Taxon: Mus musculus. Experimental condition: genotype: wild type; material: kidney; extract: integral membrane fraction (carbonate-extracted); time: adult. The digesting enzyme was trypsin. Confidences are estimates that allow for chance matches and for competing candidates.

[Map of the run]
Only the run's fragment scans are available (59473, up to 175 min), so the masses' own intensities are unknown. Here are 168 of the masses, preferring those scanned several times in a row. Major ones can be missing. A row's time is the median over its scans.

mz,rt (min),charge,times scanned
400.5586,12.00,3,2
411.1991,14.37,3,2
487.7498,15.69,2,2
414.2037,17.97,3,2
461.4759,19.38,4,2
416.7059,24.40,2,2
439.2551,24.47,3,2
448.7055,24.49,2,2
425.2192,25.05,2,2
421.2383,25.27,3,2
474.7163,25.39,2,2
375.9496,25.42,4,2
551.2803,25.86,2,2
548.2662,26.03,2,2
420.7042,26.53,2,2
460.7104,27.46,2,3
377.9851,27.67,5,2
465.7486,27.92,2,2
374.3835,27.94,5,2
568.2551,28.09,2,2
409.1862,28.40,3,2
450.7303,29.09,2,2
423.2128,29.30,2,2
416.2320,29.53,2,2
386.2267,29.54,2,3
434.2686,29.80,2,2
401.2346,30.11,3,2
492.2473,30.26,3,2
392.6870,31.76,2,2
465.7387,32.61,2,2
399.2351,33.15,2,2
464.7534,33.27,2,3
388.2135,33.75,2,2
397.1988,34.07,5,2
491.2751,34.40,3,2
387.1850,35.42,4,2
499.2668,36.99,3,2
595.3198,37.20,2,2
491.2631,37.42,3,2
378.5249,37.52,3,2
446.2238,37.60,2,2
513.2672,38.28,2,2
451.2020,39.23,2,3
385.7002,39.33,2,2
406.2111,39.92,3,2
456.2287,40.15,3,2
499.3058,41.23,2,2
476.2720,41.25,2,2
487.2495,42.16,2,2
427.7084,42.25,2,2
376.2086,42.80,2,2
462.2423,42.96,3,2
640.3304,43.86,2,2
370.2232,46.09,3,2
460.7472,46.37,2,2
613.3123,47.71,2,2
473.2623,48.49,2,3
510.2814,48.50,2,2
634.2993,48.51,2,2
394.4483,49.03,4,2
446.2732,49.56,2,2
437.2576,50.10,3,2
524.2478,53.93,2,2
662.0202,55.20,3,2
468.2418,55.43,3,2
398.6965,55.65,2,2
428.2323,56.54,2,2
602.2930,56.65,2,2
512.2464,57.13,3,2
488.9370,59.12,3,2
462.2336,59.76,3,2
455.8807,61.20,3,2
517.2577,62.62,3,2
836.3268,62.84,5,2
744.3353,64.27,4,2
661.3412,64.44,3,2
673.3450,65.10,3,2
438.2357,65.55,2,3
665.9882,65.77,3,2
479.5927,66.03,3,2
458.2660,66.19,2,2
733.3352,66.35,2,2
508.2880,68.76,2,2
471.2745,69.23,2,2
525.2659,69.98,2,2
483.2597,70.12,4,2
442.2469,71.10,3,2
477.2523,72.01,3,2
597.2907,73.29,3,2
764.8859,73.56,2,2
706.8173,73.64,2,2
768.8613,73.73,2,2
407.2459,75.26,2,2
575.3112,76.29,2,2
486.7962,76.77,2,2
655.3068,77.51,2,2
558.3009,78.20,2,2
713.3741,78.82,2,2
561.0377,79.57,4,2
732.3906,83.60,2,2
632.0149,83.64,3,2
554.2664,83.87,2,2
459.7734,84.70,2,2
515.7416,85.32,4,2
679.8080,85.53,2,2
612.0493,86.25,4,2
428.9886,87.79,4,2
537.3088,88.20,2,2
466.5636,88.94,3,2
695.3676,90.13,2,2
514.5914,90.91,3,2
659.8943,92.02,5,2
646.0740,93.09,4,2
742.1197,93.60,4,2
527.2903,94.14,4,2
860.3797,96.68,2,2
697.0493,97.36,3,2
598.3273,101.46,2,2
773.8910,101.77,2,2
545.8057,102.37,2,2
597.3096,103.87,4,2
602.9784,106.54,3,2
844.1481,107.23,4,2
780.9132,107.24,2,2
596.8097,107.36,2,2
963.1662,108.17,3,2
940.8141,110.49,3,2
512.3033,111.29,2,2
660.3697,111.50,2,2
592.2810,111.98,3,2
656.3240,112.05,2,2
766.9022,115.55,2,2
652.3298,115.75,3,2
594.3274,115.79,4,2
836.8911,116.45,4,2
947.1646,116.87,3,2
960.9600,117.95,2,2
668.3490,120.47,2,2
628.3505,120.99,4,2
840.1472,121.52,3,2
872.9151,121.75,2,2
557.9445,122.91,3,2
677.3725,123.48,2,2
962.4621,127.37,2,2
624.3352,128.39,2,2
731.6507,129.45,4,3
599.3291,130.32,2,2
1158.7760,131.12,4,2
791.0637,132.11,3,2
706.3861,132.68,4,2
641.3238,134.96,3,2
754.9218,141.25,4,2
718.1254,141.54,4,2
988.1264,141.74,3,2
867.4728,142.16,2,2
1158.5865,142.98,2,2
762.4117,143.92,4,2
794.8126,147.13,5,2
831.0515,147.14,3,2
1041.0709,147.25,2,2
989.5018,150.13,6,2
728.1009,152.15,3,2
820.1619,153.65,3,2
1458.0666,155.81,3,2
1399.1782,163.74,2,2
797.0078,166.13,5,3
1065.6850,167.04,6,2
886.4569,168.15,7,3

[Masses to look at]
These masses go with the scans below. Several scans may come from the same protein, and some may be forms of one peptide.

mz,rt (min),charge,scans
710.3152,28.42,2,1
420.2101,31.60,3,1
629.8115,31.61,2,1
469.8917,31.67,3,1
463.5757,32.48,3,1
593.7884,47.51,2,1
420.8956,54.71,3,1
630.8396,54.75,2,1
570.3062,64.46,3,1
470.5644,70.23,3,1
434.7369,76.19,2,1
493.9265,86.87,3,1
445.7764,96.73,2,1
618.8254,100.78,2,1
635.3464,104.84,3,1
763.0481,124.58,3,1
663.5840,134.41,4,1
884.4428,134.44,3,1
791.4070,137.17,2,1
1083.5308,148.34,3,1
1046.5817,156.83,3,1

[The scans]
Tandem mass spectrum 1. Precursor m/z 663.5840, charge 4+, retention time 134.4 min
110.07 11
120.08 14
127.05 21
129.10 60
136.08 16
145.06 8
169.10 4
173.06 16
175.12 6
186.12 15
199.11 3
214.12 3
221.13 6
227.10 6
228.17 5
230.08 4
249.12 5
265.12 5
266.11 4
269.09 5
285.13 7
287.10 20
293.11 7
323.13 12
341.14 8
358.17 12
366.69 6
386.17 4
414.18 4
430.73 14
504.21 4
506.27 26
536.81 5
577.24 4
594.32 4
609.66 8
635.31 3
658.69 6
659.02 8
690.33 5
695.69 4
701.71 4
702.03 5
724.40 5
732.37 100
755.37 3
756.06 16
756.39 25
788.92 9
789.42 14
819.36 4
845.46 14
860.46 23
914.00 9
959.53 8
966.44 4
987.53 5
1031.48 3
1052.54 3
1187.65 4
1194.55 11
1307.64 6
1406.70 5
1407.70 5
Ranked matches: {"GDNVYEFHLEFLDLVKPEPAYR": "99%"}
From: Very-long-chain (3R)-3-hydroxyacyl-CoA dehydratase 3 (Hacd3, Q8K2C9)
Fragment matches:
110.07 11 Imm-H
120.08 14 Imm-F
127.05 21 n/a
129.10 60 n/a
136.08 16 Imm-Y
145.06 8 a2
169.10 4 internal PA
173.06 16 b2
175.12 6 y1
186.12 15 internal NV-CO
199.11 3 internal PE-CO
214.12 3 internal NV
221.13 6 n/a
227.10 6 internal PE
228.17 5 internal VK
230.08 4 internal DN
249.12 5 n/a
265.12 5 internal YE-CO
266.11 4 n/a
269.09 5 b3-H2O
285.13 7 internal FH
287.10 20 b3
293.11 7 internal YE
323.13 12 n/a
341.14 8 n/a
358.17 12 y6-NH3++
366.69 6 y6++
386.17 4 b4
414.18 4 internal EFH
430.73 14 y7++
504.21 4 n/a
506.27 26 y4
536.81 5 y9++
577.24 4 internal YEFH
594.32 4 y10++
609.66 8 y15+++
635.31 3 y5
658.69 6 y16+++
659.02 8 y16+++ isotope
690.33 5 n/a
695.69 4 n/a
701.71 4 y17+++
702.03 5 n/a
724.40 5 y12++
732.37 100 y6
755.37 3 n/a
756.06 16 y18+++
756.39 25 y18+++ isotope
788.92 9 y13++
789.42 14 y13++ isotope
819.36 4 n/a
845.46 14 y14++
860.46 23 y7
914.00 9 y15++
959.53 8 y8
966.44 4 n/a
987.53 5 y16++
1031.48 3 n/a
1052.54 3 n/a
1187.65 4 y10
1194.55 11 n/a
1307.64 6 n/a
1406.70 5 n/a
1407.70 5 n/a

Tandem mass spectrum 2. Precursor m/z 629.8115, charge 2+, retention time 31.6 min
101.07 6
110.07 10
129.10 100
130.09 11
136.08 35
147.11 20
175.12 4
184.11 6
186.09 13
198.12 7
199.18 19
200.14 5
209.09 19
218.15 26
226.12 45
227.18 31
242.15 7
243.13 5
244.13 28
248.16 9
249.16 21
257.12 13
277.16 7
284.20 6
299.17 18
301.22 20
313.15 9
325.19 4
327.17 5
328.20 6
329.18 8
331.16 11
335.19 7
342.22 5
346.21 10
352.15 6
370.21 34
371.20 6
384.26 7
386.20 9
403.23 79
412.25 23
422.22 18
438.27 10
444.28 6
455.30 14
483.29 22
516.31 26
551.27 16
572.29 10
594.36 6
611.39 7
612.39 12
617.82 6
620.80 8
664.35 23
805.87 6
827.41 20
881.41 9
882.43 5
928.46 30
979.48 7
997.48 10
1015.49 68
Ranked matches: {"DKSTYIESSTK": "99%"}
From: Putative lipid scramblase CLPTM1 (Clptm1, Q8VBZ3)
Fragment matches:
101.07 6 n/a
110.07 10 n/a
129.10 100 y1-H2O
130.09 11 y1-NH3
136.08 35 Imm-Y
147.11 20 y1
175.12 4 n/a
184.11 6 n/a
186.09 13 n/a
198.12 7 n/a
199.18 19 n/a
200.14 5 n/a
209.09 19 n/a
218.15 26 n/a
226.12 45 b2-H2O
227.18 31 n/a
242.15 7 n/a
243.13 5 n/a
244.13 28 b2
248.16 9 y2
249.16 21 n/a
257.12 13 n/a
277.16 7 n/a
284.20 6 n/a
299.17 18 n/a
301.22 20 n/a
313.15 9 b3-H2O
325.19 4 n/a
327.17 5 n/a
328.20 6 n/a
329.18 8 n/a
331.16 11 b3
335.19 7 y3
342.22 5 n/a
346.21 10 n/a
352.15 6 internal STY
370.21 34 n/a
371.20 6 n/a
384.26 7 n/a
386.20 9 n/a
403.23 79 n/a
412.25 23 n/a
422.22 18 y4
438.27 10 n/a
444.28 6 n/a
455.30 14 n/a
483.29 22 n/a
516.31 26 n/a
551.27 16 y5
572.29 10 y10++
594.36 6 n/a
611.39 7 n/a
612.39 12 n/a
617.82 6 n/a
620.80 8 precursor-H2O++
664.35 23 y6
805.87 6 n/a
827.41 20 y7
881.41 9 n/a
882.43 5 n/a
928.46 30 y8
979.48 7 n/a
997.48 10 y9-H2O
1015.49 68 y9

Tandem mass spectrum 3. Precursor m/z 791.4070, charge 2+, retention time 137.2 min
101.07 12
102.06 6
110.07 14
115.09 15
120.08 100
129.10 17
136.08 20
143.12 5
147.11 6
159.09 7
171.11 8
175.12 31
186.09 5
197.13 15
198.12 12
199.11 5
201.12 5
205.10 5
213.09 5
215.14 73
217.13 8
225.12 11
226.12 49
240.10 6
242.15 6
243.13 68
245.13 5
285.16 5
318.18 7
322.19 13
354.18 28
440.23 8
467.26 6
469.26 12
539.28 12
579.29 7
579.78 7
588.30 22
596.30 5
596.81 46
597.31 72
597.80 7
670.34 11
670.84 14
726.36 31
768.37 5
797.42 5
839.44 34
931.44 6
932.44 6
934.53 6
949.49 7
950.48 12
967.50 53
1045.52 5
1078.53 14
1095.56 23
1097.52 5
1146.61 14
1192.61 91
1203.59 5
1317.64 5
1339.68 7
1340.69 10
Ranked matches: {"ELFPQQLEQFFR": "99%"}
From: Carbonic anhydrase 14 (Ca14, Q9WVT6)
Fragment matches:
101.07 12 Imm-Q
102.06 6 a1
110.07 14 n/a
115.09 15 n/a
120.08 100 Imm-F
129.10 17 n/a
136.08 20 n/a
143.12 5 n/a
147.11 6 n/a
159.09 7 n/a
171.11 8 n/a
175.12 31 y1
186.09 5 n/a
197.13 15 n/a
198.12 12 internal PQ-CO
199.11 5 n/a
201.12 5 n/a
205.10 5 n/a
213.09 5 n/a
215.14 73 a2
217.13 8 internal FP-CO
225.12 11 b2-H2O
226.12 49 internal PQ
240.10 6 n/a
242.15 6 internal QL
243.13 68 b2
245.13 5 internal FP
285.16 5 n/a
318.18 7 n/a
322.19 13 y2
354.18 28 internal PQQ
440.23 8 n/a
467.26 6 internal PQQL
469.26 12 y3
539.28 12 y8-H2O++
579.29 7 n/a
579.78 7 n/a
588.30 22 y9-NH3++
596.30 5 internal PQQLE
596.81 46 y9++
597.31 72 y4
597.80 7 n/a
670.34 11 y10++
670.84 14 y10++ isotope
726.36 31 y5
768.37 5 n/a
797.42 5 n/a
839.44 34 y6
931.44 6 n/a
932.44 6 n/a
934.53 6 n/a
949.49 7 y7-H2O
950.48 12 y7-NH3
967.50 53 y7
1045.52 5 n/a
1078.53 14 y8-NH3
1095.56 23 y8
1097.52 5 n/a
1146.61 14 n/a
1192.61 91 y9
1203.59 5 n/a
1317.64 5 n/a
1339.68 7 y10
1340.69 10 y10 isotope

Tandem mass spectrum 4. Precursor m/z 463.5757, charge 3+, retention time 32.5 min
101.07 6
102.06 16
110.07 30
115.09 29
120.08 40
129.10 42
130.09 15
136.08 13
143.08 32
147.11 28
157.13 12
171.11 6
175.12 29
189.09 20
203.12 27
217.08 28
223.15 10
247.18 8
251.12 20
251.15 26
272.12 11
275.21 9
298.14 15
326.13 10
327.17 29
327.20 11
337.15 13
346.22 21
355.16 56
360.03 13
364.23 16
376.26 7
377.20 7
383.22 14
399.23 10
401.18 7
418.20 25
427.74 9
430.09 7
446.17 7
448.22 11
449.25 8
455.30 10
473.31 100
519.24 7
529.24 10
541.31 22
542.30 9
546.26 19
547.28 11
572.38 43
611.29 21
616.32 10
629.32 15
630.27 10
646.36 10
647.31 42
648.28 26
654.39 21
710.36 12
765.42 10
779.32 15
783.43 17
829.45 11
Ranked matches: {"KLENGSITQNER": "90%"}
From: Inositol 1,4,5-trisphosphate-gated calcium channel ITPR2 (Itpr2, Q9Z329)
Fragment matches:
101.07 6 Imm-Q
102.06 16 Imm-E
110.07 30 n/a
115.09 29 n/a
120.08 40 n/a
129.10 42 n/a
130.09 15 n/a
136.08 13 n/a
143.08 32 n/a
147.11 28 n/a
157.13 12 n/a
171.11 6 n/a
175.12 29 y1
189.09 20 n/a
203.12 27 n/a
217.08 28 n/a
223.15 10 n/a
247.18 8 n/a
251.12 20 n/a
251.15 26 n/a
272.12 11 n/a
275.21 9 n/a
298.14 15 n/a
326.13 10 n/a
327.17 29 n/a
327.20 11 n/a
337.15 13 n/a
346.22 21 n/a
355.16 56 n/a
360.03 13 n/a
364.23 16 n/a
376.26 7 n/a
377.20 7 n/a
383.22 14 n/a
399.23 10 n/a
401.18 7 y3-NH3
418.20 25 y3
427.74 9 n/a
430.09 7 n/a
446.17 7 n/a
448.22 11 n/a
449.25 8 n/a
455.30 10 n/a
473.31 100 n/a
519.24 7 n/a
529.24 10 y4-NH3
541.31 22 n/a
542.30 9 n/a
546.26 19 y4
547.28 11 n/a
572.38 43 n/a
611.29 21 n/a
616.32 10 n/a
629.32 15 b6
630.27 10 n/a
646.36 10 n/a
647.31 42 y5
648.28 26 n/a
654.39 21 n/a
710.36 12 n/a
765.42 10 n/a
779.32 15 n/a
783.43 17 n/a
829.45 11 n/a
Further peaks fit a co-eluting peptide: AAELGHSLK, 2+, precursor 463.26. Ions: 143.08 is b2, 147.11 is y1, 272.12 is b3, 541.31 is y5, 654.39 is y6, 783.43 is y7

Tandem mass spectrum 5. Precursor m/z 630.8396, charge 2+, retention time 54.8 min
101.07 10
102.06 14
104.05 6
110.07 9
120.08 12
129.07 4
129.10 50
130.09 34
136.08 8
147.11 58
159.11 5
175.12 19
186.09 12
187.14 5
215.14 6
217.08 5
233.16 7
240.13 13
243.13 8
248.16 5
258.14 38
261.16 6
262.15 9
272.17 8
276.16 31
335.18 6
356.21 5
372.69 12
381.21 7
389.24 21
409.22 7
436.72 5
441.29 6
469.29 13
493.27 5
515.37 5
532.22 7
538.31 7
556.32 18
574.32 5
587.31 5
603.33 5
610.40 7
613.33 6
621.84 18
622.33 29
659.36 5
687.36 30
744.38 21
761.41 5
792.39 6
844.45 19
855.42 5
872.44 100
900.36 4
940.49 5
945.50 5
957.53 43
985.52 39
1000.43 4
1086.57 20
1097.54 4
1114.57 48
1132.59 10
Ranked matches: {"RAQISMGQLEK": "99%"}
From: Carbonic anhydrase 14 (Ca14, Q9WVT6)
Fragment matches:
101.07 10 Imm-Q
102.06 14 Imm-E
104.05 6 Imm-M
110.07 9 n/a
120.08 12 n/a
129.07 4 n/a
129.10 50 y1-H2O
130.09 34 y1-NH3
136.08 8 n/a
147.11 58 y1
159.11 5 n/a
175.12 19 n/a
186.09 12 internal GQ
187.14 5 n/a
215.14 6 internal LE-CO
217.08 5 n/a
233.16 7 n/a
240.13 13 n/a
243.13 8 internal LE
248.16 5 n/a
258.14 38 y2-H2O
261.16 6 n/a
262.15 9 n/a
272.17 8 n/a
276.16 31 y2
335.18 6 b6-H2O++
356.21 5 b3
372.69 12 b7++
381.21 7 n/a
389.24 21 y3
409.22 7 n/a
436.72 5 b8++
441.29 6 a4
469.29 13 b4
493.27 5 b9++
515.37 5 n/a
532.22 7 n/a
538.31 7 b5-H2O
556.32 18 b5
574.32 5 y5
587.31 5 n/a
603.33 5 n/a
610.40 7 n/a
613.33 6 n/a
621.84 18 precursor-H2O++
622.33 29 precursor-NH3++
659.36 5 a6
687.36 30 b6
744.38 21 b7
761.41 5 n/a
792.39 6 y7
844.45 19 a8
855.42 5 b8-NH3
872.44 100 b8
900.36 4 n/a
940.49 5 n/a
945.50 5 n/a
957.53 43 a9
985.52 39 b9
1000.43 4 n/a
1086.57 20 y10-H2O
1097.54 4 b10-NH3
1114.57 48 b10
1132.59 10 n/a

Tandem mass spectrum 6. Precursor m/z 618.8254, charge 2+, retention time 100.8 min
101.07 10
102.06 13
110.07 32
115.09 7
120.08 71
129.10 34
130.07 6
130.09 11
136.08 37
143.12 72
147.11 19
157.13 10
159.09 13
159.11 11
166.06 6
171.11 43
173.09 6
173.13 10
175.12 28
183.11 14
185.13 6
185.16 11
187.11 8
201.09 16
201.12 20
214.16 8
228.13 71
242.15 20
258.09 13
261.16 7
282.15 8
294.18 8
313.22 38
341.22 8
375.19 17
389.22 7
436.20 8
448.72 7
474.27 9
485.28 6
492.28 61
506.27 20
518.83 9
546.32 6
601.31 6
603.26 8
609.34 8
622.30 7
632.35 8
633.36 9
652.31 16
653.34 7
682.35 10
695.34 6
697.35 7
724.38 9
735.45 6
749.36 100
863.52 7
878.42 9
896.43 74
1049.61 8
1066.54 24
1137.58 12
Ranked matches: {"VAGIFPC(cam)PTFK": "99%"}
From: Putative lipid scramblase CLPTM1 (Clptm1, Q8VBZ3)
Fragment matches:
101.07 10 n/a
102.06 13 n/a
110.07 32 n/a
115.09 7 n/a
120.08 71 Imm-F
129.10 34 y1-H2O
130.07 6 n/a
130.09 11 y1-NH3
136.08 37 n/a
143.12 72 a2
147.11 19 y1
157.13 10 n/a
159.09 13 n/a
159.11 11 n/a
166.06 6 n/a
171.11 43 b2
173.09 6 n/a
173.13 10 n/a
175.12 28 n/a
183.11 14 n/a
185.13 6 n/a
185.16 11 n/a
187.11 8 n/a
201.09 16 n/a
201.12 20 n/a
214.16 8 n/a
228.13 71 b3
242.15 20 internal AGI
258.09 13 internal PC(cam)
261.16 7 internal IF
282.15 8 n/a
294.18 8 y2
313.22 38 a4
341.22 8 b4
375.19 17 y6++
389.22 7 internal AGIF
436.20 8 n/a
448.72 7 y7++
474.27 9 y4-H2O
485.28 6 n/a
492.28 61 y4
506.27 20 n/a
518.83 9 n/a
546.32 6 n/a
601.31 6 n/a
603.26 8 internal PC(cam)PTF
609.34 8 n/a
622.30 7 n/a
632.35 8 n/a
633.36 9 n/a
652.31 16 y5
653.34 7 n/a
682.35 10 n/a
695.34 6 n/a
697.35 7 n/a
724.38 9 n/a
735.45 6 n/a
749.36 100 y6
863.52 7 n/a
878.42 9 y7-H2O
896.43 74 y7
1049.61 8 n/a
1066.54 24 y9
1137.58 12 y10

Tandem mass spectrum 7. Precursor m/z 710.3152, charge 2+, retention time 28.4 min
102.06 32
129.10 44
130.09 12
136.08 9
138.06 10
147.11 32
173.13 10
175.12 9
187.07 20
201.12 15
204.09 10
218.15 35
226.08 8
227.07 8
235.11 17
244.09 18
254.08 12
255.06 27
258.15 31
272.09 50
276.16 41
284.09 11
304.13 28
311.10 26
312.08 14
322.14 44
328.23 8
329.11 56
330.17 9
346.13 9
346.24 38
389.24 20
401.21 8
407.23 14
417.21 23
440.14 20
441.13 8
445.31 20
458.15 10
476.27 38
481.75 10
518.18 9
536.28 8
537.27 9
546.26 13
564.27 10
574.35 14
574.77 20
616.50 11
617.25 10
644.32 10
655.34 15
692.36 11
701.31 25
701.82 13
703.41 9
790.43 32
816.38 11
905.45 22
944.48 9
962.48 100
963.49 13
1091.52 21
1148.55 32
Ranked matches: {"(fo)-NEGEGDSEEVKAK": "60%"}
From: CAAX prenyl protease 1 homolog (Zmpste24, Q80W54), if the peptide is right
Fragment matches:
102.06 32 Imm-E
129.10 44 y1-H2O
130.09 12 y1-NH3
136.08 9 n/a
138.06 10 n/a
147.11 32 y1
173.13 10 n/a
175.12 9 n/a
187.07 20 internal EG
201.12 15 y2-NH3
204.09 10 n/a
218.15 35 y2
226.08 8 n/a
227.07 8 n/a
235.11 17 n/a
244.09 18 a2
254.08 12 b2-H2O
255.06 27 b2-NH3
258.15 31 n/a
272.09 50 b2
276.16 41 n/a
284.09 11 n/a
304.13 28 n/a
311.10 26 b3-H2O
312.08 14 b3-NH3
322.14 44 n/a
328.23 8 y3-H2O
329.11 56 b3
330.17 9 n/a
346.13 9 n/a
346.24 38 y3
389.24 20 n/a
401.21 8 n/a
407.23 14 n/a
417.21 23 n/a
440.14 20 b4-H2O
441.13 8 b4-NH3
445.31 20 y4
458.15 10 b4
476.27 38 n/a
481.75 10 y9++
518.18 9 n/a
536.28 8 n/a
537.27 9 y10-H2O++
546.26 13 y10++
564.27 10 n/a
574.35 14 y5
574.77 20 y11++
616.50 11 n/a
617.25 10 n/a
644.32 10 n/a
655.34 15 n/a
692.36 11 n/a
701.31 25 precursor-H2O++
701.82 13 n/a
703.41 9 n/a
790.43 32 y7
816.38 11 n/a
905.45 22 y8
944.48 9 y9-H2O
962.48 100 y9
963.49 13 n/a
1091.52 21 y10
1148.55 32 y11

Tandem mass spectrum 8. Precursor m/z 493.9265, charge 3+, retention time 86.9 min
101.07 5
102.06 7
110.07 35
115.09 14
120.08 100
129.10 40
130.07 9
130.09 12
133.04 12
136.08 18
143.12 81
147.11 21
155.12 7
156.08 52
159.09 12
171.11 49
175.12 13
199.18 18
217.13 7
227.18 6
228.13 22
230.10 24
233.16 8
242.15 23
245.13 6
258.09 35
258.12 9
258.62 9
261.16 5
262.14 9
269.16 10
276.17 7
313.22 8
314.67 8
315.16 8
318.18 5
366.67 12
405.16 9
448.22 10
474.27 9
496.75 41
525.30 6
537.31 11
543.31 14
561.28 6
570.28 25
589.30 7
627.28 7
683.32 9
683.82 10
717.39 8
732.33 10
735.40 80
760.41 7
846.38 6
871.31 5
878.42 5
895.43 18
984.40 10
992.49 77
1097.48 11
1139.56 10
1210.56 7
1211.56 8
Against scan 6, the neutral mass is about 243.12 Da heavier. Shared peaks include scan 6's b2, b3 and y1. Shifted by that mass, divided by the ion's charge: that scan's y2 to 537.31 (y4 here), y4 to 735.40 (y6 here), y5 to 895.43 (y7 here), y6 to 992.49 (y8 here), y6++ to 496.75 (y8++ here).
Ranked matches: {"VAGIFPC(cam)PTFKDK": "99%"}
From: Putative lipid scramblase CLPTM1 (Clptm1, Q8VBZ3)
Fragment matches:
101.07 5 n/a
102.06 7 n/a
110.07 35 n/a
115.09 14 n/a
120.08 100 Imm-F
129.10 40 y1-H2O
130.07 9 n/a
130.09 12 y1-NH3
133.04 12 Imm-C(cam)
136.08 18 n/a
143.12 81 a2
147.11 21 y1
155.12 7 n/a
156.08 52 n/a
159.09 12 n/a
171.11 49 b2
175.12 13 n/a
199.18 18 n/a
217.13 7 internal FP-CO
227.18 6 n/a
228.13 22 b3
230.10 24 internal PC(cam)-CO
233.16 8 internal IF-CO
242.15 23 internal AGI
245.13 6 internal FP
258.09 35 internal PC(cam)
258.12 9 n/a
258.62 9 n/a
261.16 5 internal IF
262.14 9 y2
269.16 10 n/a
276.17 7 internal FK
313.22 8 n/a
314.67 8 n/a
315.16 8 n/a
318.18 5 internal GIF
366.67 12 n/a
405.16 9 internal FPC(cam)
448.22 10 y7++
474.27 9 internal PTFK
496.75 41 y8++
525.30 6 n/a
537.31 11 y4
543.31 14 n/a
561.28 6 y9-H2O++
570.28 25 y9++
589.30 7 internal PTFKD
627.28 7 n/a
683.32 9 n/a
683.82 10 n/a
717.39 8 y6-H2O
732.33 10 n/a
735.40 80 y6
760.41 7 n/a
846.38 6 n/a
871.31 5 n/a
878.42 5 y7-NH3
895.43 18 y7
984.40 10 n/a
992.49 77 y8
1097.48 11 n/a
1139.56 10 y9
1210.56 7 n/a
1211.56 8 n/a

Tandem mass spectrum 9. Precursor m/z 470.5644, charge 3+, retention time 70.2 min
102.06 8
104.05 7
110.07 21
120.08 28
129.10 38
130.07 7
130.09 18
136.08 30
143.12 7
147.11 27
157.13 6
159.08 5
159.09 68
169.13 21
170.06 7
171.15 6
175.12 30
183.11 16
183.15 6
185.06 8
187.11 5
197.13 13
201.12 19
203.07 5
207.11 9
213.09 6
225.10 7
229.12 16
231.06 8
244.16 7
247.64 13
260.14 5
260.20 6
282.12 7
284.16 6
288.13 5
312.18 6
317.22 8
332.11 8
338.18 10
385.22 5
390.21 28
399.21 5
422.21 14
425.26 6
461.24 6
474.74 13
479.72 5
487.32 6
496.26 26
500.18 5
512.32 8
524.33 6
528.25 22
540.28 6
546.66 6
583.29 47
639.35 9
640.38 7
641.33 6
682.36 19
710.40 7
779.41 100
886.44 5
Ranked matches: {"LDDTWPVSPHSR": "99%"}
From: HCLS1-associated protein X-1 (Hax1, O35387)
Fragment matches:
102.06 8 n/a
104.05 7 n/a
110.07 21 Imm-H
120.08 28 n/a
129.10 38 n/a
130.07 7 n/a
130.09 18 n/a
136.08 30 n/a
143.12 7 n/a
147.11 27 n/a
157.13 6 n/a
159.08 5 n/a
159.09 68 Imm-W
169.13 21 internal PV-CO
170.06 7 n/a
171.15 6 n/a
175.12 30 y1
183.11 16 n/a
183.15 6 n/a
185.06 8 n/a
187.11 5 internal VS
197.13 13 internal PV
201.12 19 a2
203.07 5 internal DD-CO
207.11 9 n/a
213.09 6 n/a
225.10 7 internal HS
229.12 16 b2
231.06 8 internal DD
244.16 7 n/a
247.64 13 n/a
260.14 5 internal TW-CO
260.20 6 n/a
282.12 7 n/a
284.16 6 internal PVS
288.13 5 internal TW
312.18 6 n/a
317.22 8 n/a
332.11 8 internal DDT
338.18 10 n/a
385.22 5 n/a
390.21 28 y7++
399.21 5 y3
422.21 14 n/a
425.26 6 n/a
461.24 6 n/a
474.74 13 y8-NH3++
479.72 5 n/a
487.32 6 n/a
496.26 26 y4
500.18 5 n/a
512.32 8 n/a
524.33 6 n/a
528.25 22 n/a
540.28 6 n/a
546.66 6 n/a
583.29 47 y5
639.35 9 n/a
640.38 7 n/a
641.33 6 n/a
682.36 19 y6
710.40 7 n/a
779.41 100 y7
886.44 5 n/a
Further peaks fit a co-eluting peptide: RILEQMDVIHR, 3+, precursor 470.59. Ions: 312.18 is y2, 425.26 is y3, 512.32 is b4, 524.33 is y4, 639.35 is y5, 640.38 is b5, 886.44 is b7

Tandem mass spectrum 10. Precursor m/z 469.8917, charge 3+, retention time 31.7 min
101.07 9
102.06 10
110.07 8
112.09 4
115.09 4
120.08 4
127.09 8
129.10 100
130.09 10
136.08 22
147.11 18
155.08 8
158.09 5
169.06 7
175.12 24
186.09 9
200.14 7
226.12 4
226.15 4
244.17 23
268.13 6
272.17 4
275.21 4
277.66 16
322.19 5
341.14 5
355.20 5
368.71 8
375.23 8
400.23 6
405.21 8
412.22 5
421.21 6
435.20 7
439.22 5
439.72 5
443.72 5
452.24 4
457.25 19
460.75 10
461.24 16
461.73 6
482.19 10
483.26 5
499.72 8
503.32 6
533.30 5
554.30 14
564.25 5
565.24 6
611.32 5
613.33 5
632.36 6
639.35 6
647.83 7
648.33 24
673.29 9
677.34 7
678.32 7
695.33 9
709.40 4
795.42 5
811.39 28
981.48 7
Ranked matches: {"GPSPQDQSGPGGAPR": "99%"}
From: Putative lipid scramblase CLPTM1 (Clptm1, Q8VBZ3)
Fragment matches:
101.07 9 Imm-Q
102.06 10 n/a
110.07 8 n/a
112.09 4 Imm-R-NH3
115.09 4 n/a
120.08 4 n/a
127.09 8 a2
129.10 100 n/a
130.09 10 n/a
136.08 22 n/a
147.11 18 n/a
155.08 8 b2
158.09 5 y1-NH3
169.06 7 n/a
175.12 24 y1
186.09 9 n/a
200.14 7 n/a
226.12 4 n/a
226.15 4 n/a
244.17 23 n/a
268.13 6 n/a
272.17 4 y2
275.21 4 n/a
277.66 16 y6++
322.19 5 n/a
341.14 5 n/a
355.20 5 n/a
368.71 8 n/a
375.23 8 n/a
400.23 6 y4
405.21 8 n/a
412.22 5 n/a
421.21 6 n/a
435.20 7 n/a
439.22 5 n/a
439.72 5 n/a
443.72 5 n/a
452.24 4 n/a
457.25 19 y5
460.75 10 n/a
461.24 16 n/a
461.73 6 n/a
482.19 10 n/a
483.26 5 n/a
499.72 8 n/a
503.32 6 n/a
533.30 5 n/a
554.30 14 y6
564.25 5 n/a
565.24 6 n/a
611.32 5 y7
613.33 5 n/a
632.36 6 n/a
639.35 6 n/a
647.83 7 n/a
648.33 24 n/a
673.29 9 n/a
677.34 7 n/a
678.32 7 n/a
695.33 9 n/a
709.40 4 n/a
795.42 5 n/a
811.39 28 n/a
981.48 7 n/a

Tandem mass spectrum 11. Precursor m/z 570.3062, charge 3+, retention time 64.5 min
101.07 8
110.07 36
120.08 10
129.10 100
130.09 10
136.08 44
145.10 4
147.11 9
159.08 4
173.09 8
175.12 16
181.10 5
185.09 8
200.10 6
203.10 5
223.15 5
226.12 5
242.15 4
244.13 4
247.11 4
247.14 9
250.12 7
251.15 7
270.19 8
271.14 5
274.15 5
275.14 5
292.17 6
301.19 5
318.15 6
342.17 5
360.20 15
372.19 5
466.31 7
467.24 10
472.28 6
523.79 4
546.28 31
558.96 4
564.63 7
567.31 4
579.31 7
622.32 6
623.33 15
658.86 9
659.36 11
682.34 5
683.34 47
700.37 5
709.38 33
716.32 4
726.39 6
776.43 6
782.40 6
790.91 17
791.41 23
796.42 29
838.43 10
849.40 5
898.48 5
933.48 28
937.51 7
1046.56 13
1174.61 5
Ranked matches: {"KYTAAQLHLHWGQR": "99%"}
From: Carbonic anhydrase 14 (Ca14, Q9WVT6)
Fragment matches:
101.07 8 Imm-Q
110.07 36 Imm-H
120.08 10 n/a
129.10 100 n/a
130.09 10 n/a
136.08 44 Imm-Y
145.10 4 internal TA-CO
147.11 9 n/a
159.08 4 n/a
173.09 8 internal TA
175.12 16 y1
181.10 5 n/a
185.09 8 n/a
200.10 6 internal AQ
203.10 5 n/a
223.15 5 internal LH-CO
226.12 5 internal TAA-H2O
242.15 4 internal QL
244.13 4 internal TAA
247.11 4 n/a
247.14 9 n/a
250.12 7 n/a
251.15 7 internal LH
270.19 8 n/a
271.14 5 internal AAQ
274.15 5 b2-H2O
275.14 5 b2-NH3
292.17 6 b2
301.19 5 n/a
318.15 6 n/a
342.17 5 y5++
360.20 15 y3
372.19 5 internal TAAQ
466.31 7 n/a
467.24 10 y7++
472.28 6 n/a
523.79 4 y8++
546.28 31 y4
558.96 4 n/a
564.63 7 precursor-NH3+++
567.31 4 n/a
579.31 7 n/a
622.32 6 n/a
623.33 15 y10++
658.86 9 n/a
659.36 11 n/a
682.34 5 n/a
683.34 47 y5
700.37 5 y12-H2O++
709.38 33 y12++
716.32 4 n/a
726.39 6 n/a
776.43 6 b7
782.40 6 y13-NH3++
790.91 17 y13++
791.41 23 y13++ isotope
796.42 29 y6
838.43 10 n/a
849.40 5 n/a
898.48 5 n/a
933.48 28 y7
937.51 7 n/a
1046.56 13 y8
1174.61 5 y9

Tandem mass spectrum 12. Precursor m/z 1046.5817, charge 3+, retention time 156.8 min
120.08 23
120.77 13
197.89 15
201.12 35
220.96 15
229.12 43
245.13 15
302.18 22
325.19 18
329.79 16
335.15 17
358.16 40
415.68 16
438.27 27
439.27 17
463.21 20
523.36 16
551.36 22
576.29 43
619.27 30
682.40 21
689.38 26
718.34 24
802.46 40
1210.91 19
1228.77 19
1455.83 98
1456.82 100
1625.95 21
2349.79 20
Ranked matches: {"DLEFGGVPGAVLIMLGLPAC(cam)VLLLLLQC(cam)R": "90%"}
From: Delta(14)-sterol reductase LBR (Lbr, Q3U9G9)
Fragment matches:
120.08 23 Imm-F
120.77 13 n/a
197.89 15 n/a
201.12 35 a2
220.96 15 n/a
229.12 43 b2
245.13 15 n/a
302.18 22 n/a
325.19 18 internal VPGA
329.79 16 n/a
335.15 17 y2
358.16 40 b3
415.68 16 n/a
438.27 27 n/a
439.27 17 n/a
463.21 20 y3
523.36 16 n/a
551.36 22 internal PGAVLI
576.29 43 y4
619.27 30 b6
682.40 21 n/a
689.38 26 y5
718.34 24 b7
802.46 40 y6
1210.91 19 n/a
1228.77 19 n/a
1455.83 98 y12
1456.82 100 y12 isotope
1625.95 21 n/a
2349.79 20 n/a

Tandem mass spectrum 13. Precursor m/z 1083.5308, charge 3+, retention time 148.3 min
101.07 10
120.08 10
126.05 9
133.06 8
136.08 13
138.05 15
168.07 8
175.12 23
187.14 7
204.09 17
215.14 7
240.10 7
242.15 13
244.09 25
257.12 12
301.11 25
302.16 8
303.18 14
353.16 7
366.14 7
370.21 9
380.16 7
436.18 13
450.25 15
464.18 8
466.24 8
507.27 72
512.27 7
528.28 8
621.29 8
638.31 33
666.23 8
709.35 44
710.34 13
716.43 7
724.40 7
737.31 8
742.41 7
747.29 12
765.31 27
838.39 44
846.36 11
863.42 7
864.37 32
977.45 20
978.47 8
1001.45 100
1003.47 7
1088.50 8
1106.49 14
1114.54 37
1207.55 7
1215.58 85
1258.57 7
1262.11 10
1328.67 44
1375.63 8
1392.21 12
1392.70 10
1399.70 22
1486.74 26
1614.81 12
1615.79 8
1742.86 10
Ranked matches: {"DQGYSDVVLETSVIQQSAITLYEAMGFQR": "99%"}
From: Probable N-acetyltransferase family 8 member 5 (Nat8f5, Q9QXS8)
Fragment matches:
101.07 10 Imm-Q
120.08 10 Imm-F
126.05 9 n/a
133.06 8 n/a
136.08 13 Imm-Y
138.05 15 n/a
168.07 8 n/a
175.12 23 y1
187.14 7 internal IT-CO
204.09 17 n/a
215.14 7 internal IT
240.10 7 n/a
242.15 13 internal IQ
244.09 25 b2
257.12 12 internal QQ
301.11 25 b3
302.16 8 n/a
303.18 14 y2
353.16 7 n/a
366.14 7 n/a
370.21 9 internal IQQ
380.16 7 n/a
436.18 13 a4
450.25 15 y3
464.18 8 b4
466.24 8 n/a
507.27 72 y4
512.27 7 n/a
528.28 8 n/a
621.29 8 y5-NH3
638.31 33 y5
666.23 8 b6
709.35 44 y6
710.34 13 n/a
716.43 7 n/a
724.40 7 n/a
737.31 8 a7
742.41 7 n/a
747.29 12 b7-H2O
765.31 27 b7
838.39 44 y7
846.36 11 b8-H2O
863.42 7 y15-NH3++
864.37 32 b8
977.45 20 b9
978.47 8 n/a
1001.45 100 y8
1003.47 7 n/a
1088.50 8 b10-H2O
1106.49 14 b10
1114.54 37 y9
1207.55 7 b11
1215.58 85 y10
1258.57 7 n/a
1262.11 10 n/a
1328.67 44 y11
1375.63 8 b13-H2O
1392.21 12 n/a
1392.70 10 n/a
1399.70 22 y12
1486.74 26 y13
1614.81 12 y14
1615.79 8 n/a
1742.86 10 y15

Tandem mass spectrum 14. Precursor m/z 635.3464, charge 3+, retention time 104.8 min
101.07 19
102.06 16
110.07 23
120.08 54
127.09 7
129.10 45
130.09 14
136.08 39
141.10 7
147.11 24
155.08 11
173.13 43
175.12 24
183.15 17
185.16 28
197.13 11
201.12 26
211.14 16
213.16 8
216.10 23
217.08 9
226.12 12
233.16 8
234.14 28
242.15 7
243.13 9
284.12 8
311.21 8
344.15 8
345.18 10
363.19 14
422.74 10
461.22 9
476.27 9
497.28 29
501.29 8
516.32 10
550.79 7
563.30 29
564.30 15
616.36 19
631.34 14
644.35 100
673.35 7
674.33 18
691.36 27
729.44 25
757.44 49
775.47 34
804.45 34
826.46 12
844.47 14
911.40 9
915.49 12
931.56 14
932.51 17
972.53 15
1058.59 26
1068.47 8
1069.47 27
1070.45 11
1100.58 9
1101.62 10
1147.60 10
Ranked matches: {"RPTAAFISQQLQSLESK": "99%"}
From: Adhesion G-protein coupled receptor G1 (Adgrg1, Q8K209)
Fragment matches:
101.07 19 Imm-Q
102.06 16 Imm-E
110.07 23 n/a
120.08 54 Imm-F
127.09 7 n/a
129.10 45 y1-H2O
130.09 14 y1-NH3
136.08 39 n/a
141.10 7 n/a
147.11 24 y1
155.08 11 n/a
173.13 43 internal IS-CO
175.12 24 n/a
183.15 17 n/a
185.16 28 n/a
197.13 11 n/a
201.12 26 internal IS
211.14 16 n/a
213.16 8 n/a
216.10 23 internal SQ
217.08 9 internal ES
226.12 12 n/a
233.16 8 n/a
234.14 28 y2
242.15 7 internal QL
243.13 9 internal LE
284.12 8 n/a
311.21 8 n/a
344.15 8 n/a
345.18 10 y3-H2O
363.19 14 y3
422.74 10 b8++
461.22 9 n/a
476.27 9 y4
497.28 29 b5
501.29 8 n/a
516.32 10 n/a
550.79 7 b10++
563.30 29 y5
564.30 15 n/a
616.36 19 a6
631.34 14 n/a
644.35 100 b6
673.35 7 y6-H2O
674.33 18 y6-NH3
691.36 27 y6
729.44 25 a7
757.44 49 b7
775.47 34 n/a
804.45 34 y7
826.46 12 b8-H2O
844.47 14 b8
911.40 9 n/a
915.49 12 y8-NH3
931.56 14 n/a
932.51 17 y8
972.53 15 b9
1058.59 26 n/a
1068.47 8 n/a
1069.47 27 n/a
1070.45 11 n/a
1100.58 9 b10
1101.62 10 n/a
1147.60 10 y10

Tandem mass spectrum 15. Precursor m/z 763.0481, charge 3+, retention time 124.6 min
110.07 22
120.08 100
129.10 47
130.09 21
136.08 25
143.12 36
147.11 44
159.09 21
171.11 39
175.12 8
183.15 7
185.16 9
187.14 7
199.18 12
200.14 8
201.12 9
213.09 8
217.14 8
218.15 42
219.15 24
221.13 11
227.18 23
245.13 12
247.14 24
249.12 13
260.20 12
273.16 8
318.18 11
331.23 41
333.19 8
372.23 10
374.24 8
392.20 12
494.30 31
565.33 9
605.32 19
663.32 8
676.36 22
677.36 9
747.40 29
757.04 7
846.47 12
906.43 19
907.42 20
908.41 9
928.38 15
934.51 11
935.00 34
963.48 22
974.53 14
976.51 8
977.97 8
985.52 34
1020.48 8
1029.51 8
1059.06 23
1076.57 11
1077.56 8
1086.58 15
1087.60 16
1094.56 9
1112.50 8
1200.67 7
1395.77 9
Ranked matches: {"(pyro)-QGC(cam)KNEEVLAVLGHELGHWK": "90%"}
From: CAAX prenyl protease 1 homolog (Zmpste24, Q80W54)
Fragment matches:
110.07 22 Imm-H
120.08 100 n/a
129.10 47 y1-H2O
130.09 21 y1-NH3
136.08 25 n/a
143.12 36 n/a
147.11 44 y1
159.09 21 Imm-W
171.11 39 n/a
175.12 8 n/a
183.15 7 n/a
185.16 9 n/a
187.14 7 n/a
199.18 12 n/a
200.14 8 n/a
201.12 9 n/a
213.09 8 n/a
217.14 8 n/a
218.15 42 n/a
219.15 24 n/a
221.13 11 n/a
227.18 23 n/a
245.13 12 n/a
247.14 24 n/a
249.12 13 n/a
260.20 12 n/a
273.16 8 n/a
318.18 11 n/a
331.23 41 n/a
333.19 8 y2
372.23 10 n/a
374.24 8 n/a
392.20 12 n/a
494.30 31 n/a
565.33 9 n/a
605.32 19 n/a
663.32 8 n/a
676.36 22 n/a
677.36 9 n/a
747.40 29 n/a
757.04 7 precursor-H2O+++
846.47 12 n/a
906.43 19 n/a
907.42 20 n/a
908.41 9 n/a
928.38 15 b8
934.51 11 n/a
935.00 34 n/a
963.48 22 y8
974.53 14 n/a
976.51 8 n/a
977.97 8 b18++
985.52 34 n/a
1020.48 8 n/a
1029.51 8 n/a
1059.06 23 n/a
1076.57 11 y9
1077.56 8 n/a
1086.58 15 n/a
1087.60 16 n/a
1094.56 9 n/a
1112.50 8 b10
1200.67 7 n/a
1395.77 9 n/a
Further peaks fit a co-eluting peptide: VAFTGSTEVGHLIQVAAGSSNLK, 3+, precursor 762.74. Ions: 171.11 is b2, 260.20 is y2, 318.18 is b3, 374.24 is y3, 605.32 is y6, 676.36 is y7, 747.40 is y8, 846.47 is y9, 974.53 is y10

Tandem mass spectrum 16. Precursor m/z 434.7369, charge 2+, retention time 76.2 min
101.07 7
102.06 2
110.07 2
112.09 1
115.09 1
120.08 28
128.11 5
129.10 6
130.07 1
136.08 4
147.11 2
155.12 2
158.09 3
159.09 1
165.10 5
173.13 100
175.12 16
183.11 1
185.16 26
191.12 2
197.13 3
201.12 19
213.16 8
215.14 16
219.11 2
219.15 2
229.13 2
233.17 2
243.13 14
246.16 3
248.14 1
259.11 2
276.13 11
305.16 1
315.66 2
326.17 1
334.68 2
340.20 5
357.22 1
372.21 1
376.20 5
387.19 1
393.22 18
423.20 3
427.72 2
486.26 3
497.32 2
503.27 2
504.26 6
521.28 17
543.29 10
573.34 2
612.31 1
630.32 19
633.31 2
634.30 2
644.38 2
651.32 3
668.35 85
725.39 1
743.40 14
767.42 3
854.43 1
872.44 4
Ranked matches: {"TVFQFAR": "99%"}
From: Probable N-acetyltransferase family 8 member 5 (Nat8f5, Q9QXS8)
Fragment matches:
101.07 7 Imm-Q
102.06 2 n/a
110.07 2 n/a
112.09 1 Imm-R-NH3
115.09 1 n/a
120.08 28 Imm-F
128.11 5 n/a
129.10 6 n/a
130.07 1 n/a
136.08 4 n/a
147.11 2 n/a
155.12 2 n/a
158.09 3 y1-NH3
159.09 1 n/a
165.10 5 n/a
173.13 100 a2
175.12 16 y1
183.11 1 b2-H2O
185.16 26 n/a
191.12 2 internal FA-CO
197.13 3 n/a
201.12 19 b2
213.16 8 n/a
215.14 16 n/a
219.11 2 internal FA
219.15 2 n/a
229.13 2 y2-NH3
233.17 2 n/a
243.13 14 n/a
246.16 3 y2
248.14 1 internal FQ-CO
259.11 2 n/a
276.13 11 internal FQ
305.16 1 n/a
315.66 2 n/a
326.17 1 y5-NH3++
334.68 2 y5++
340.20 5 n/a
357.22 1 n/a
372.21 1 n/a
376.20 5 y3-NH3
387.19 1 n/a
393.22 18 y3
423.20 3 internal FQF
427.72 2 n/a
486.26 3 n/a
497.32 2 n/a
503.27 2 y4-H2O
504.26 6 y4-NH3
521.28 17 y4
543.29 10 n/a
573.34 2 n/a
612.31 1 n/a
630.32 19 n/a
633.31 2 n/a
634.30 2 n/a
644.38 2 n/a
651.32 3 y5-NH3
668.35 85 y5
725.39 1 n/a
743.40 14 n/a
767.42 3 y6
854.43 1 n/a
872.44 4 n/a

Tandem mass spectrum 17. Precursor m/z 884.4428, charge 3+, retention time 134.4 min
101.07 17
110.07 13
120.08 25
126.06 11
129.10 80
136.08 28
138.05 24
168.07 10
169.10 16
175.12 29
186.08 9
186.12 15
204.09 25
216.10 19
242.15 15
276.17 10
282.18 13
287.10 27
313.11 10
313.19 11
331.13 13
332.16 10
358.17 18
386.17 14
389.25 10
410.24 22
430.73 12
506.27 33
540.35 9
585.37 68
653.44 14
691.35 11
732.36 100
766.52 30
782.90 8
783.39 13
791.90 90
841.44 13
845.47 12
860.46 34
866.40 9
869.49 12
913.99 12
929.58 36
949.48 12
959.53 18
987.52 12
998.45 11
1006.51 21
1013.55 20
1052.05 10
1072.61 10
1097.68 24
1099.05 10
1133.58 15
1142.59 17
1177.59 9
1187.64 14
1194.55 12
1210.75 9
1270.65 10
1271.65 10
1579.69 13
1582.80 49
The same neutral mass as scan 1, at another charge and at about the same time. Recurring here: scan 1's y6, y7, y7++, y8, y10, y14++, y15++ and y16++.
Ranked matches: {"GDNVYEFHLEFLDLVKPEPAYR": "99%"}
From: Very-long-chain (3R)-3-hydroxyacyl-CoA dehydratase 3 (Hacd3, Q8K2C9)
Fragment matches:
101.07 17 n/a
110.07 13 Imm-H
120.08 25 Imm-F
126.06 11 n/a
129.10 80 n/a
136.08 28 Imm-Y
138.05 24 n/a
168.07 10 n/a
169.10 16 n/a
175.12 29 y1
186.08 9 n/a
186.12 15 n/a
204.09 25 n/a
216.10 19 n/a
242.15 15 n/a
276.17 10 n/a
282.18 13 n/a
287.10 27 b3
313.11 10 n/a
313.19 11 n/a
331.13 13 n/a
332.16 10 internal PAY
358.17 18 y6-NH3++
386.17 14 b4
389.25 10 n/a
410.24 22 n/a
430.73 12 y7++
506.27 33 y4
540.35 9 n/a
585.37 68 n/a
653.44 14 n/a
691.35 11 n/a
732.36 100 y6
766.52 30 n/a
782.90 8 n/a
783.39 13 n/a
791.90 90 n/a
841.44 13 n/a
845.47 12 y14++
860.46 34 y7
866.40 9 n/a
869.49 12 n/a
913.99 12 y15++
929.58 36 n/a
949.48 12 n/a
959.53 18 y8
987.52 12 y16++
998.45 11 n/a
1006.51 21 n/a
1013.55 20 n/a
1052.05 10 y17++
1072.61 10 y9
1097.68 24 n/a
1099.05 10 n/a
1133.58 15 y18++
1142.59 17 n/a
1177.59 9 n/a
1187.64 14 y10
1194.55 12 n/a
1210.75 9 n/a
1270.65 10 n/a
1271.65 10 n/a
1579.69 13 b13
1582.80 49 n/a
Further peaks fit a co-eluting peptide: LKVQALIYPALQALDTNVPSQQEGSHFPVLTR, 4+, precursor 884.23. Ions: 276.17 is y2, 389.25 is y3, 540.35 is b5, 585.37 is y5, 653.44 is b6, 766.52 is b7, 929.58 is b8, 1013.55 is y9, 1097.68 is b10, 1142.59 is y10, 1210.75 is b11, 1270.65 is y11, 1582.80 is y14

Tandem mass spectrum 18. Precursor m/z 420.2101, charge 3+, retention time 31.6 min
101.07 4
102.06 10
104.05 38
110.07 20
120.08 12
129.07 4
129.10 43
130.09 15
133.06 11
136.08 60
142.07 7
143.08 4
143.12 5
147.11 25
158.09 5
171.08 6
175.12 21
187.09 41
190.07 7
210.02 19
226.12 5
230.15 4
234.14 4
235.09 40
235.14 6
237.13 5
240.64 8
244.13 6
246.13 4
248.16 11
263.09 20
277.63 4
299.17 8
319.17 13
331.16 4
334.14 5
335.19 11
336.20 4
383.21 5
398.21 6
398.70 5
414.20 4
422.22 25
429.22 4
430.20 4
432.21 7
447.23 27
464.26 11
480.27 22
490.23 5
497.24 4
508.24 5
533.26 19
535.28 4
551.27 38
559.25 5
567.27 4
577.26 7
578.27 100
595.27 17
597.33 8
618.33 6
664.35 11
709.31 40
Same neutral mass as scan 2, in a different charge state and at about the same time. Recurring here: scan 2's b2, b3, y1, y2, y3, y4, y5 and y6.
Ranked matches: {"DKSTYIESSTK": "99%"}
From: Putative lipid scramblase CLPTM1 (Clptm1, Q8VBZ3)
Fragment matches:
101.07 4 n/a
102.06 10 Imm-E
104.05 38 n/a
110.07 20 n/a
120.08 12 n/a
129.07 4 n/a
129.10 43 y1-H2O
130.09 15 y1-NH3
133.06 11 n/a
136.08 60 Imm-Y
142.07 7 n/a
143.08 4 n/a
143.12 5 n/a
147.11 25 y1
158.09 5 n/a
171.08 6 n/a
175.12 21 n/a
187.09 41 n/a
190.07 7 n/a
210.02 19 n/a
226.12 5 b2-H2O
230.15 4 y2-H2O
234.14 4 n/a
235.09 40 n/a
235.14 6 n/a
237.13 5 n/a
240.64 8 n/a
244.13 6 b2
246.13 4 n/a
248.16 11 y2
263.09 20 n/a
277.63 4 n/a
299.17 8 n/a
319.17 13 n/a
331.16 4 b3
334.14 5 n/a
335.19 11 y3
336.20 4 n/a
383.21 5 n/a
398.21 6 n/a
398.70 5 n/a
414.20 4 n/a
422.22 25 y4
429.22 4 n/a
430.20 4 n/a
432.21 7 b4
447.23 27 n/a
464.26 11 n/a
480.27 22 n/a
490.23 5 n/a
497.24 4 n/a
508.24 5 n/a
533.26 19 y5-H2O
535.28 4 n/a
551.27 38 y5
559.25 5 n/a
567.27 4 a5
577.26 7 b5-H2O
578.27 100 n/a
595.27 17 b5
597.33 8 n/a
618.33 6 n/a
664.35 11 y6
709.31 40 n/a
Further peaks fit a co-eluting peptide: MMMQSGR, 2+, precursor 420.68. Ions: 175.12 is y1, 263.09 is b2, 319.17 is y3, 447.23 is y4, 578.27 is y5, 709.31 is y6

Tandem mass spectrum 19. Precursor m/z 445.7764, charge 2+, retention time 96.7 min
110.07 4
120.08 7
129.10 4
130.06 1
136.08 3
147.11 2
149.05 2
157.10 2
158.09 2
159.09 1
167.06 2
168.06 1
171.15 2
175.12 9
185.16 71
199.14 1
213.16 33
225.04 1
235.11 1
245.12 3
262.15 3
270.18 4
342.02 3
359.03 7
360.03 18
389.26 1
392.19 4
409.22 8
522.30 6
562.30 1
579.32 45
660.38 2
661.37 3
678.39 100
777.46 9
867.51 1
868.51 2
Ranked matches: {"LVVGLFSR": "99%"}
From: Probable N-acetyltransferase family 8 member 5 (Nat8f5, Q9QXS8)
Fragment matches:
110.07 4 n/a
120.08 7 Imm-F
129.10 4 internal VG-CO
130.06 1 n/a
136.08 3 n/a
147.11 2 n/a
149.05 2 n/a
157.10 2 internal VG
158.09 2 y1-NH3
159.09 1 n/a
167.06 2 n/a
168.06 1 n/a
171.15 2 internal VV-CO
175.12 9 y1
185.16 71 a2
199.14 1 internal VV
213.16 33 b2
225.04 1 n/a
235.11 1 internal FS
245.12 3 y2-NH3
262.15 3 y2
270.18 4 internal VGL
342.02 3 n/a
359.03 7 n/a
360.03 18 n/a
389.26 1 n/a
392.19 4 y3-NH3
409.22 8 y3
522.30 6 y4
562.30 1 y5-NH3
579.32 45 y5
660.38 2 y6-H2O
661.37 3 y6-NH3
678.39 100 y6
777.46 9 y7
867.51 1 n/a
868.51 2 n/a

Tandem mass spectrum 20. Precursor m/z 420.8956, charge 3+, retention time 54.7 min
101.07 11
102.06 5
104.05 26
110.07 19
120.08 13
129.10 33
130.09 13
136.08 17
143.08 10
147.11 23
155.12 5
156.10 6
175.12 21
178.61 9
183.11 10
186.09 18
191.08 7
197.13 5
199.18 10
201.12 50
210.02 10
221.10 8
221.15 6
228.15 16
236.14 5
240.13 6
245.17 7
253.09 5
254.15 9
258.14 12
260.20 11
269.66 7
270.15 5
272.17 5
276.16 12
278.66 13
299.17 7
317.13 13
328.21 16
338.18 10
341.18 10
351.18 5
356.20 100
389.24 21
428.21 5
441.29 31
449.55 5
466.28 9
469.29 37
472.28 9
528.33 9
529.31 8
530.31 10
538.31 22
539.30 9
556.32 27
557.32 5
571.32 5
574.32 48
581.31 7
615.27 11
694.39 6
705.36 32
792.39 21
The same neutral mass as scan 5, in a different charge state and at about the same time. Shared peaks include that scan's b3, b4, b5, y1, y2, y3, y5 and y7.
Ranked matches: {"RAQISMGQLEK": "99%"}
From: Carbonic anhydrase 14 (Ca14, Q9WVT6)
Fragment matches:
101.07 11 Imm-Q
102.06 5 Imm-E
104.05 26 Imm-M
110.07 19 n/a
120.08 13 n/a
129.10 33 y1-H2O
130.09 13 y1-NH3
136.08 17 n/a
143.08 10 n/a
147.11 23 y1
155.12 5 n/a
156.10 6 n/a
175.12 21 n/a
178.61 9 b3++
183.11 10 internal IS-H2O
186.09 18 internal GQ
191.08 7 n/a
197.13 5 n/a
199.18 10 n/a
201.12 50 internal IS
210.02 10 n/a
221.10 8 n/a
221.15 6 n/a
228.15 16 b2
236.14 5 n/a
240.13 6 n/a
245.17 7 n/a
253.09 5 n/a
254.15 9 n/a
258.14 12 y2-H2O
260.20 11 n/a
269.66 7 b5-H2O++
270.15 5 b5-NH3++
272.17 5 n/a
276.16 12 y2
278.66 13 b5++
299.17 7 internal GQL
317.13 13 internal MGQ
328.21 16 a3
338.18 10 n/a
341.18 10 n/a
351.18 5 n/a
356.20 100 b3
389.24 21 y3
428.21 5 b8-NH3++
441.29 31 a4
449.55 5 n/a
466.28 9 n/a
469.29 37 b4
472.28 9 n/a
528.33 9 a5
529.31 8 n/a
530.31 10 n/a
538.31 22 b5-H2O
539.30 9 n/a
556.32 27 b5
557.32 5 n/a
571.32 5 n/a
574.32 48 y5
581.31 7 n/a
615.27 11 n/a
694.39 6 n/a
705.36 32 y6
792.39 21 y7

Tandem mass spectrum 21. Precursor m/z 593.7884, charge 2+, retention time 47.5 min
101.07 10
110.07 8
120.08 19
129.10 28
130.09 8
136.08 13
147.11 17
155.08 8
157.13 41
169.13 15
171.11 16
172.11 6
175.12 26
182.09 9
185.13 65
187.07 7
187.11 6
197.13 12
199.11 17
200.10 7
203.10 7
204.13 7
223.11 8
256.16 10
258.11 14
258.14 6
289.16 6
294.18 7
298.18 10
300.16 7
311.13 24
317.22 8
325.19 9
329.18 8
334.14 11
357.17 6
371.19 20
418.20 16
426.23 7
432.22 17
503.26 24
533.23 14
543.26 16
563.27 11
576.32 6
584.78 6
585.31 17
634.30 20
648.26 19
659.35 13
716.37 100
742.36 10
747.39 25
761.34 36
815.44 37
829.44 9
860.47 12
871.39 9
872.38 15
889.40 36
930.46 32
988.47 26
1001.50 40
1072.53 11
Ranked matches: {"TPVQLDDEGGR": "99%"}
From: Inositol 1,4,5-trisphosphate-gated calcium channel ITPR2 (Itpr2, Q9Z329)
Fragment matches:
101.07 10 Imm-Q
110.07 8 n/a
120.08 19 n/a
129.10 28 n/a
130.09 8 n/a
136.08 13 n/a
147.11 17 n/a
155.08 8 n/a
157.13 41 n/a
169.13 15 n/a
171.11 16 a2
172.11 6 n/a
175.12 26 y1
182.09 9 n/a
185.13 65 n/a
187.07 7 n/a
187.11 6 n/a
197.13 12 n/a
199.11 17 b2
200.10 7 n/a
203.10 7 n/a
204.13 7 n/a
223.11 8 n/a
256.16 10 n/a
258.11 14 n/a
258.14 6 n/a
289.16 6 y3
294.18 7 n/a
298.18 10 b3
300.16 7 n/a
311.13 24 n/a
317.22 8 n/a
325.19 9 internal PVQ
329.18 8 n/a
334.14 11 n/a
357.17 6 internal QLD
371.19 20 n/a
418.20 16 y4
426.23 7 b4
432.22 17 n/a
503.26 24 n/a
533.23 14 y5
543.26 16 y10++
563.27 11 n/a
576.32 6 n/a
584.78 6 precursor-H2O++
585.31 17 n/a
634.30 20 n/a
648.26 19 y6
659.35 13 n/a
716.37 100 n/a
742.36 10 n/a
747.39 25 n/a
761.34 36 y7
815.44 37 n/a
829.44 9 n/a
860.47 12 n/a
871.39 9 y8-H2O
872.38 15 y8-NH3
889.40 36 y8
930.46 32 n/a
988.47 26 y9
1001.50 40 n/a
1072.53 11 n/a
Further peaks fit a co-eluting peptide: QAQILASEAEK, 2+, precursor 594.32. Ions: 147.11 is y1, 200.10 is b2, 563.27 is y5, 634.30 is y6, 747.39 is y7, 860.47 is y8

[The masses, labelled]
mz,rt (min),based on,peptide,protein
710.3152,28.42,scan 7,(fo)-NEGEGDSEEVKAK (uncertain),"Zmpste24, if the peptide is right"
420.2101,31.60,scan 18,DKSTYIESSTK,Clptm1
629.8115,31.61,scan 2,DKSTYIESSTK,Clptm1
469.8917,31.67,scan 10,GPSPQDQSGPGGAPR,Clptm1
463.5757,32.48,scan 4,KLENGSITQNER,Itpr2
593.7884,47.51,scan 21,TPVQLDDEGGR,Itpr2
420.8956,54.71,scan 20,RAQISMGQLEK,Ca14
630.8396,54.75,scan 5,RAQISMGQLEK,Ca14
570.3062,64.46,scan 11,KYTAAQLHLHWGQR,Ca14
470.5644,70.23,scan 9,LDDTWPVSPHSR,Hax1
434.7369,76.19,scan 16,TVFQFAR,Nat8f5
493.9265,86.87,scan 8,VAGIFPC(cam)PTFKDK,Clptm1
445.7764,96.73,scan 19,LVVGLFSR,Nat8f5
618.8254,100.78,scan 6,VAGIFPC(cam)PTFK,Clptm1
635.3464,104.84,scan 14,RPTAAFISQQLQSLESK,Adgrg1
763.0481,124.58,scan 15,(pyro)-QGC(cam)KNEEVLAVLGHELGHWK,Zmpste24
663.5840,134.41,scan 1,GDNVYEFHLEFLDLVKPEPAYR,Hacd3
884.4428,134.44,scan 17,GDNVYEFHLEFLDLVKPEPAYR,Hacd3
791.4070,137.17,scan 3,ELFPQQLEQFFR,Ca14
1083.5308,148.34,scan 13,DQGYSDVVLETSVIQQSAITLYEAMGFQR,Nat8f5
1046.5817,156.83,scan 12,DLEFGGVPGAVLIMLGLPAC(cam)VLLLLLQC(cam)R,Lbr

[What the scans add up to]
- Scans 2, 6, 8, 10 and 18: 4 peptides of Putative lipid scramblase CLPTM1 (Clptm1, Q8VBZ3). These scans cover residues 76-90 and 448-469 of its 664 residues.
- Scans 3, 5, 11 and 20: 3 peptides of Carbonic anhydrase 14 (Ca14, Q9WVT6). These scans cover residues 102-115, 200-211 and 233-243 of its 337 residues.
- Scans 4 and 21: 2 peptides of Inositol 1,4,5-trisphosphate-gated calcium channel ITPR2 (Itpr2, Q9Z329). These scans cover residues 458-469 and 1045-1055 of its 2701 residues.
- Scans 13, 16 and 19: 3 peptides of Probable N-acetyltransferase family 8 member 5 (Nat8f5, Q9QXS8). These scans cover residues 16-23 and 159-194 of its 227 residues.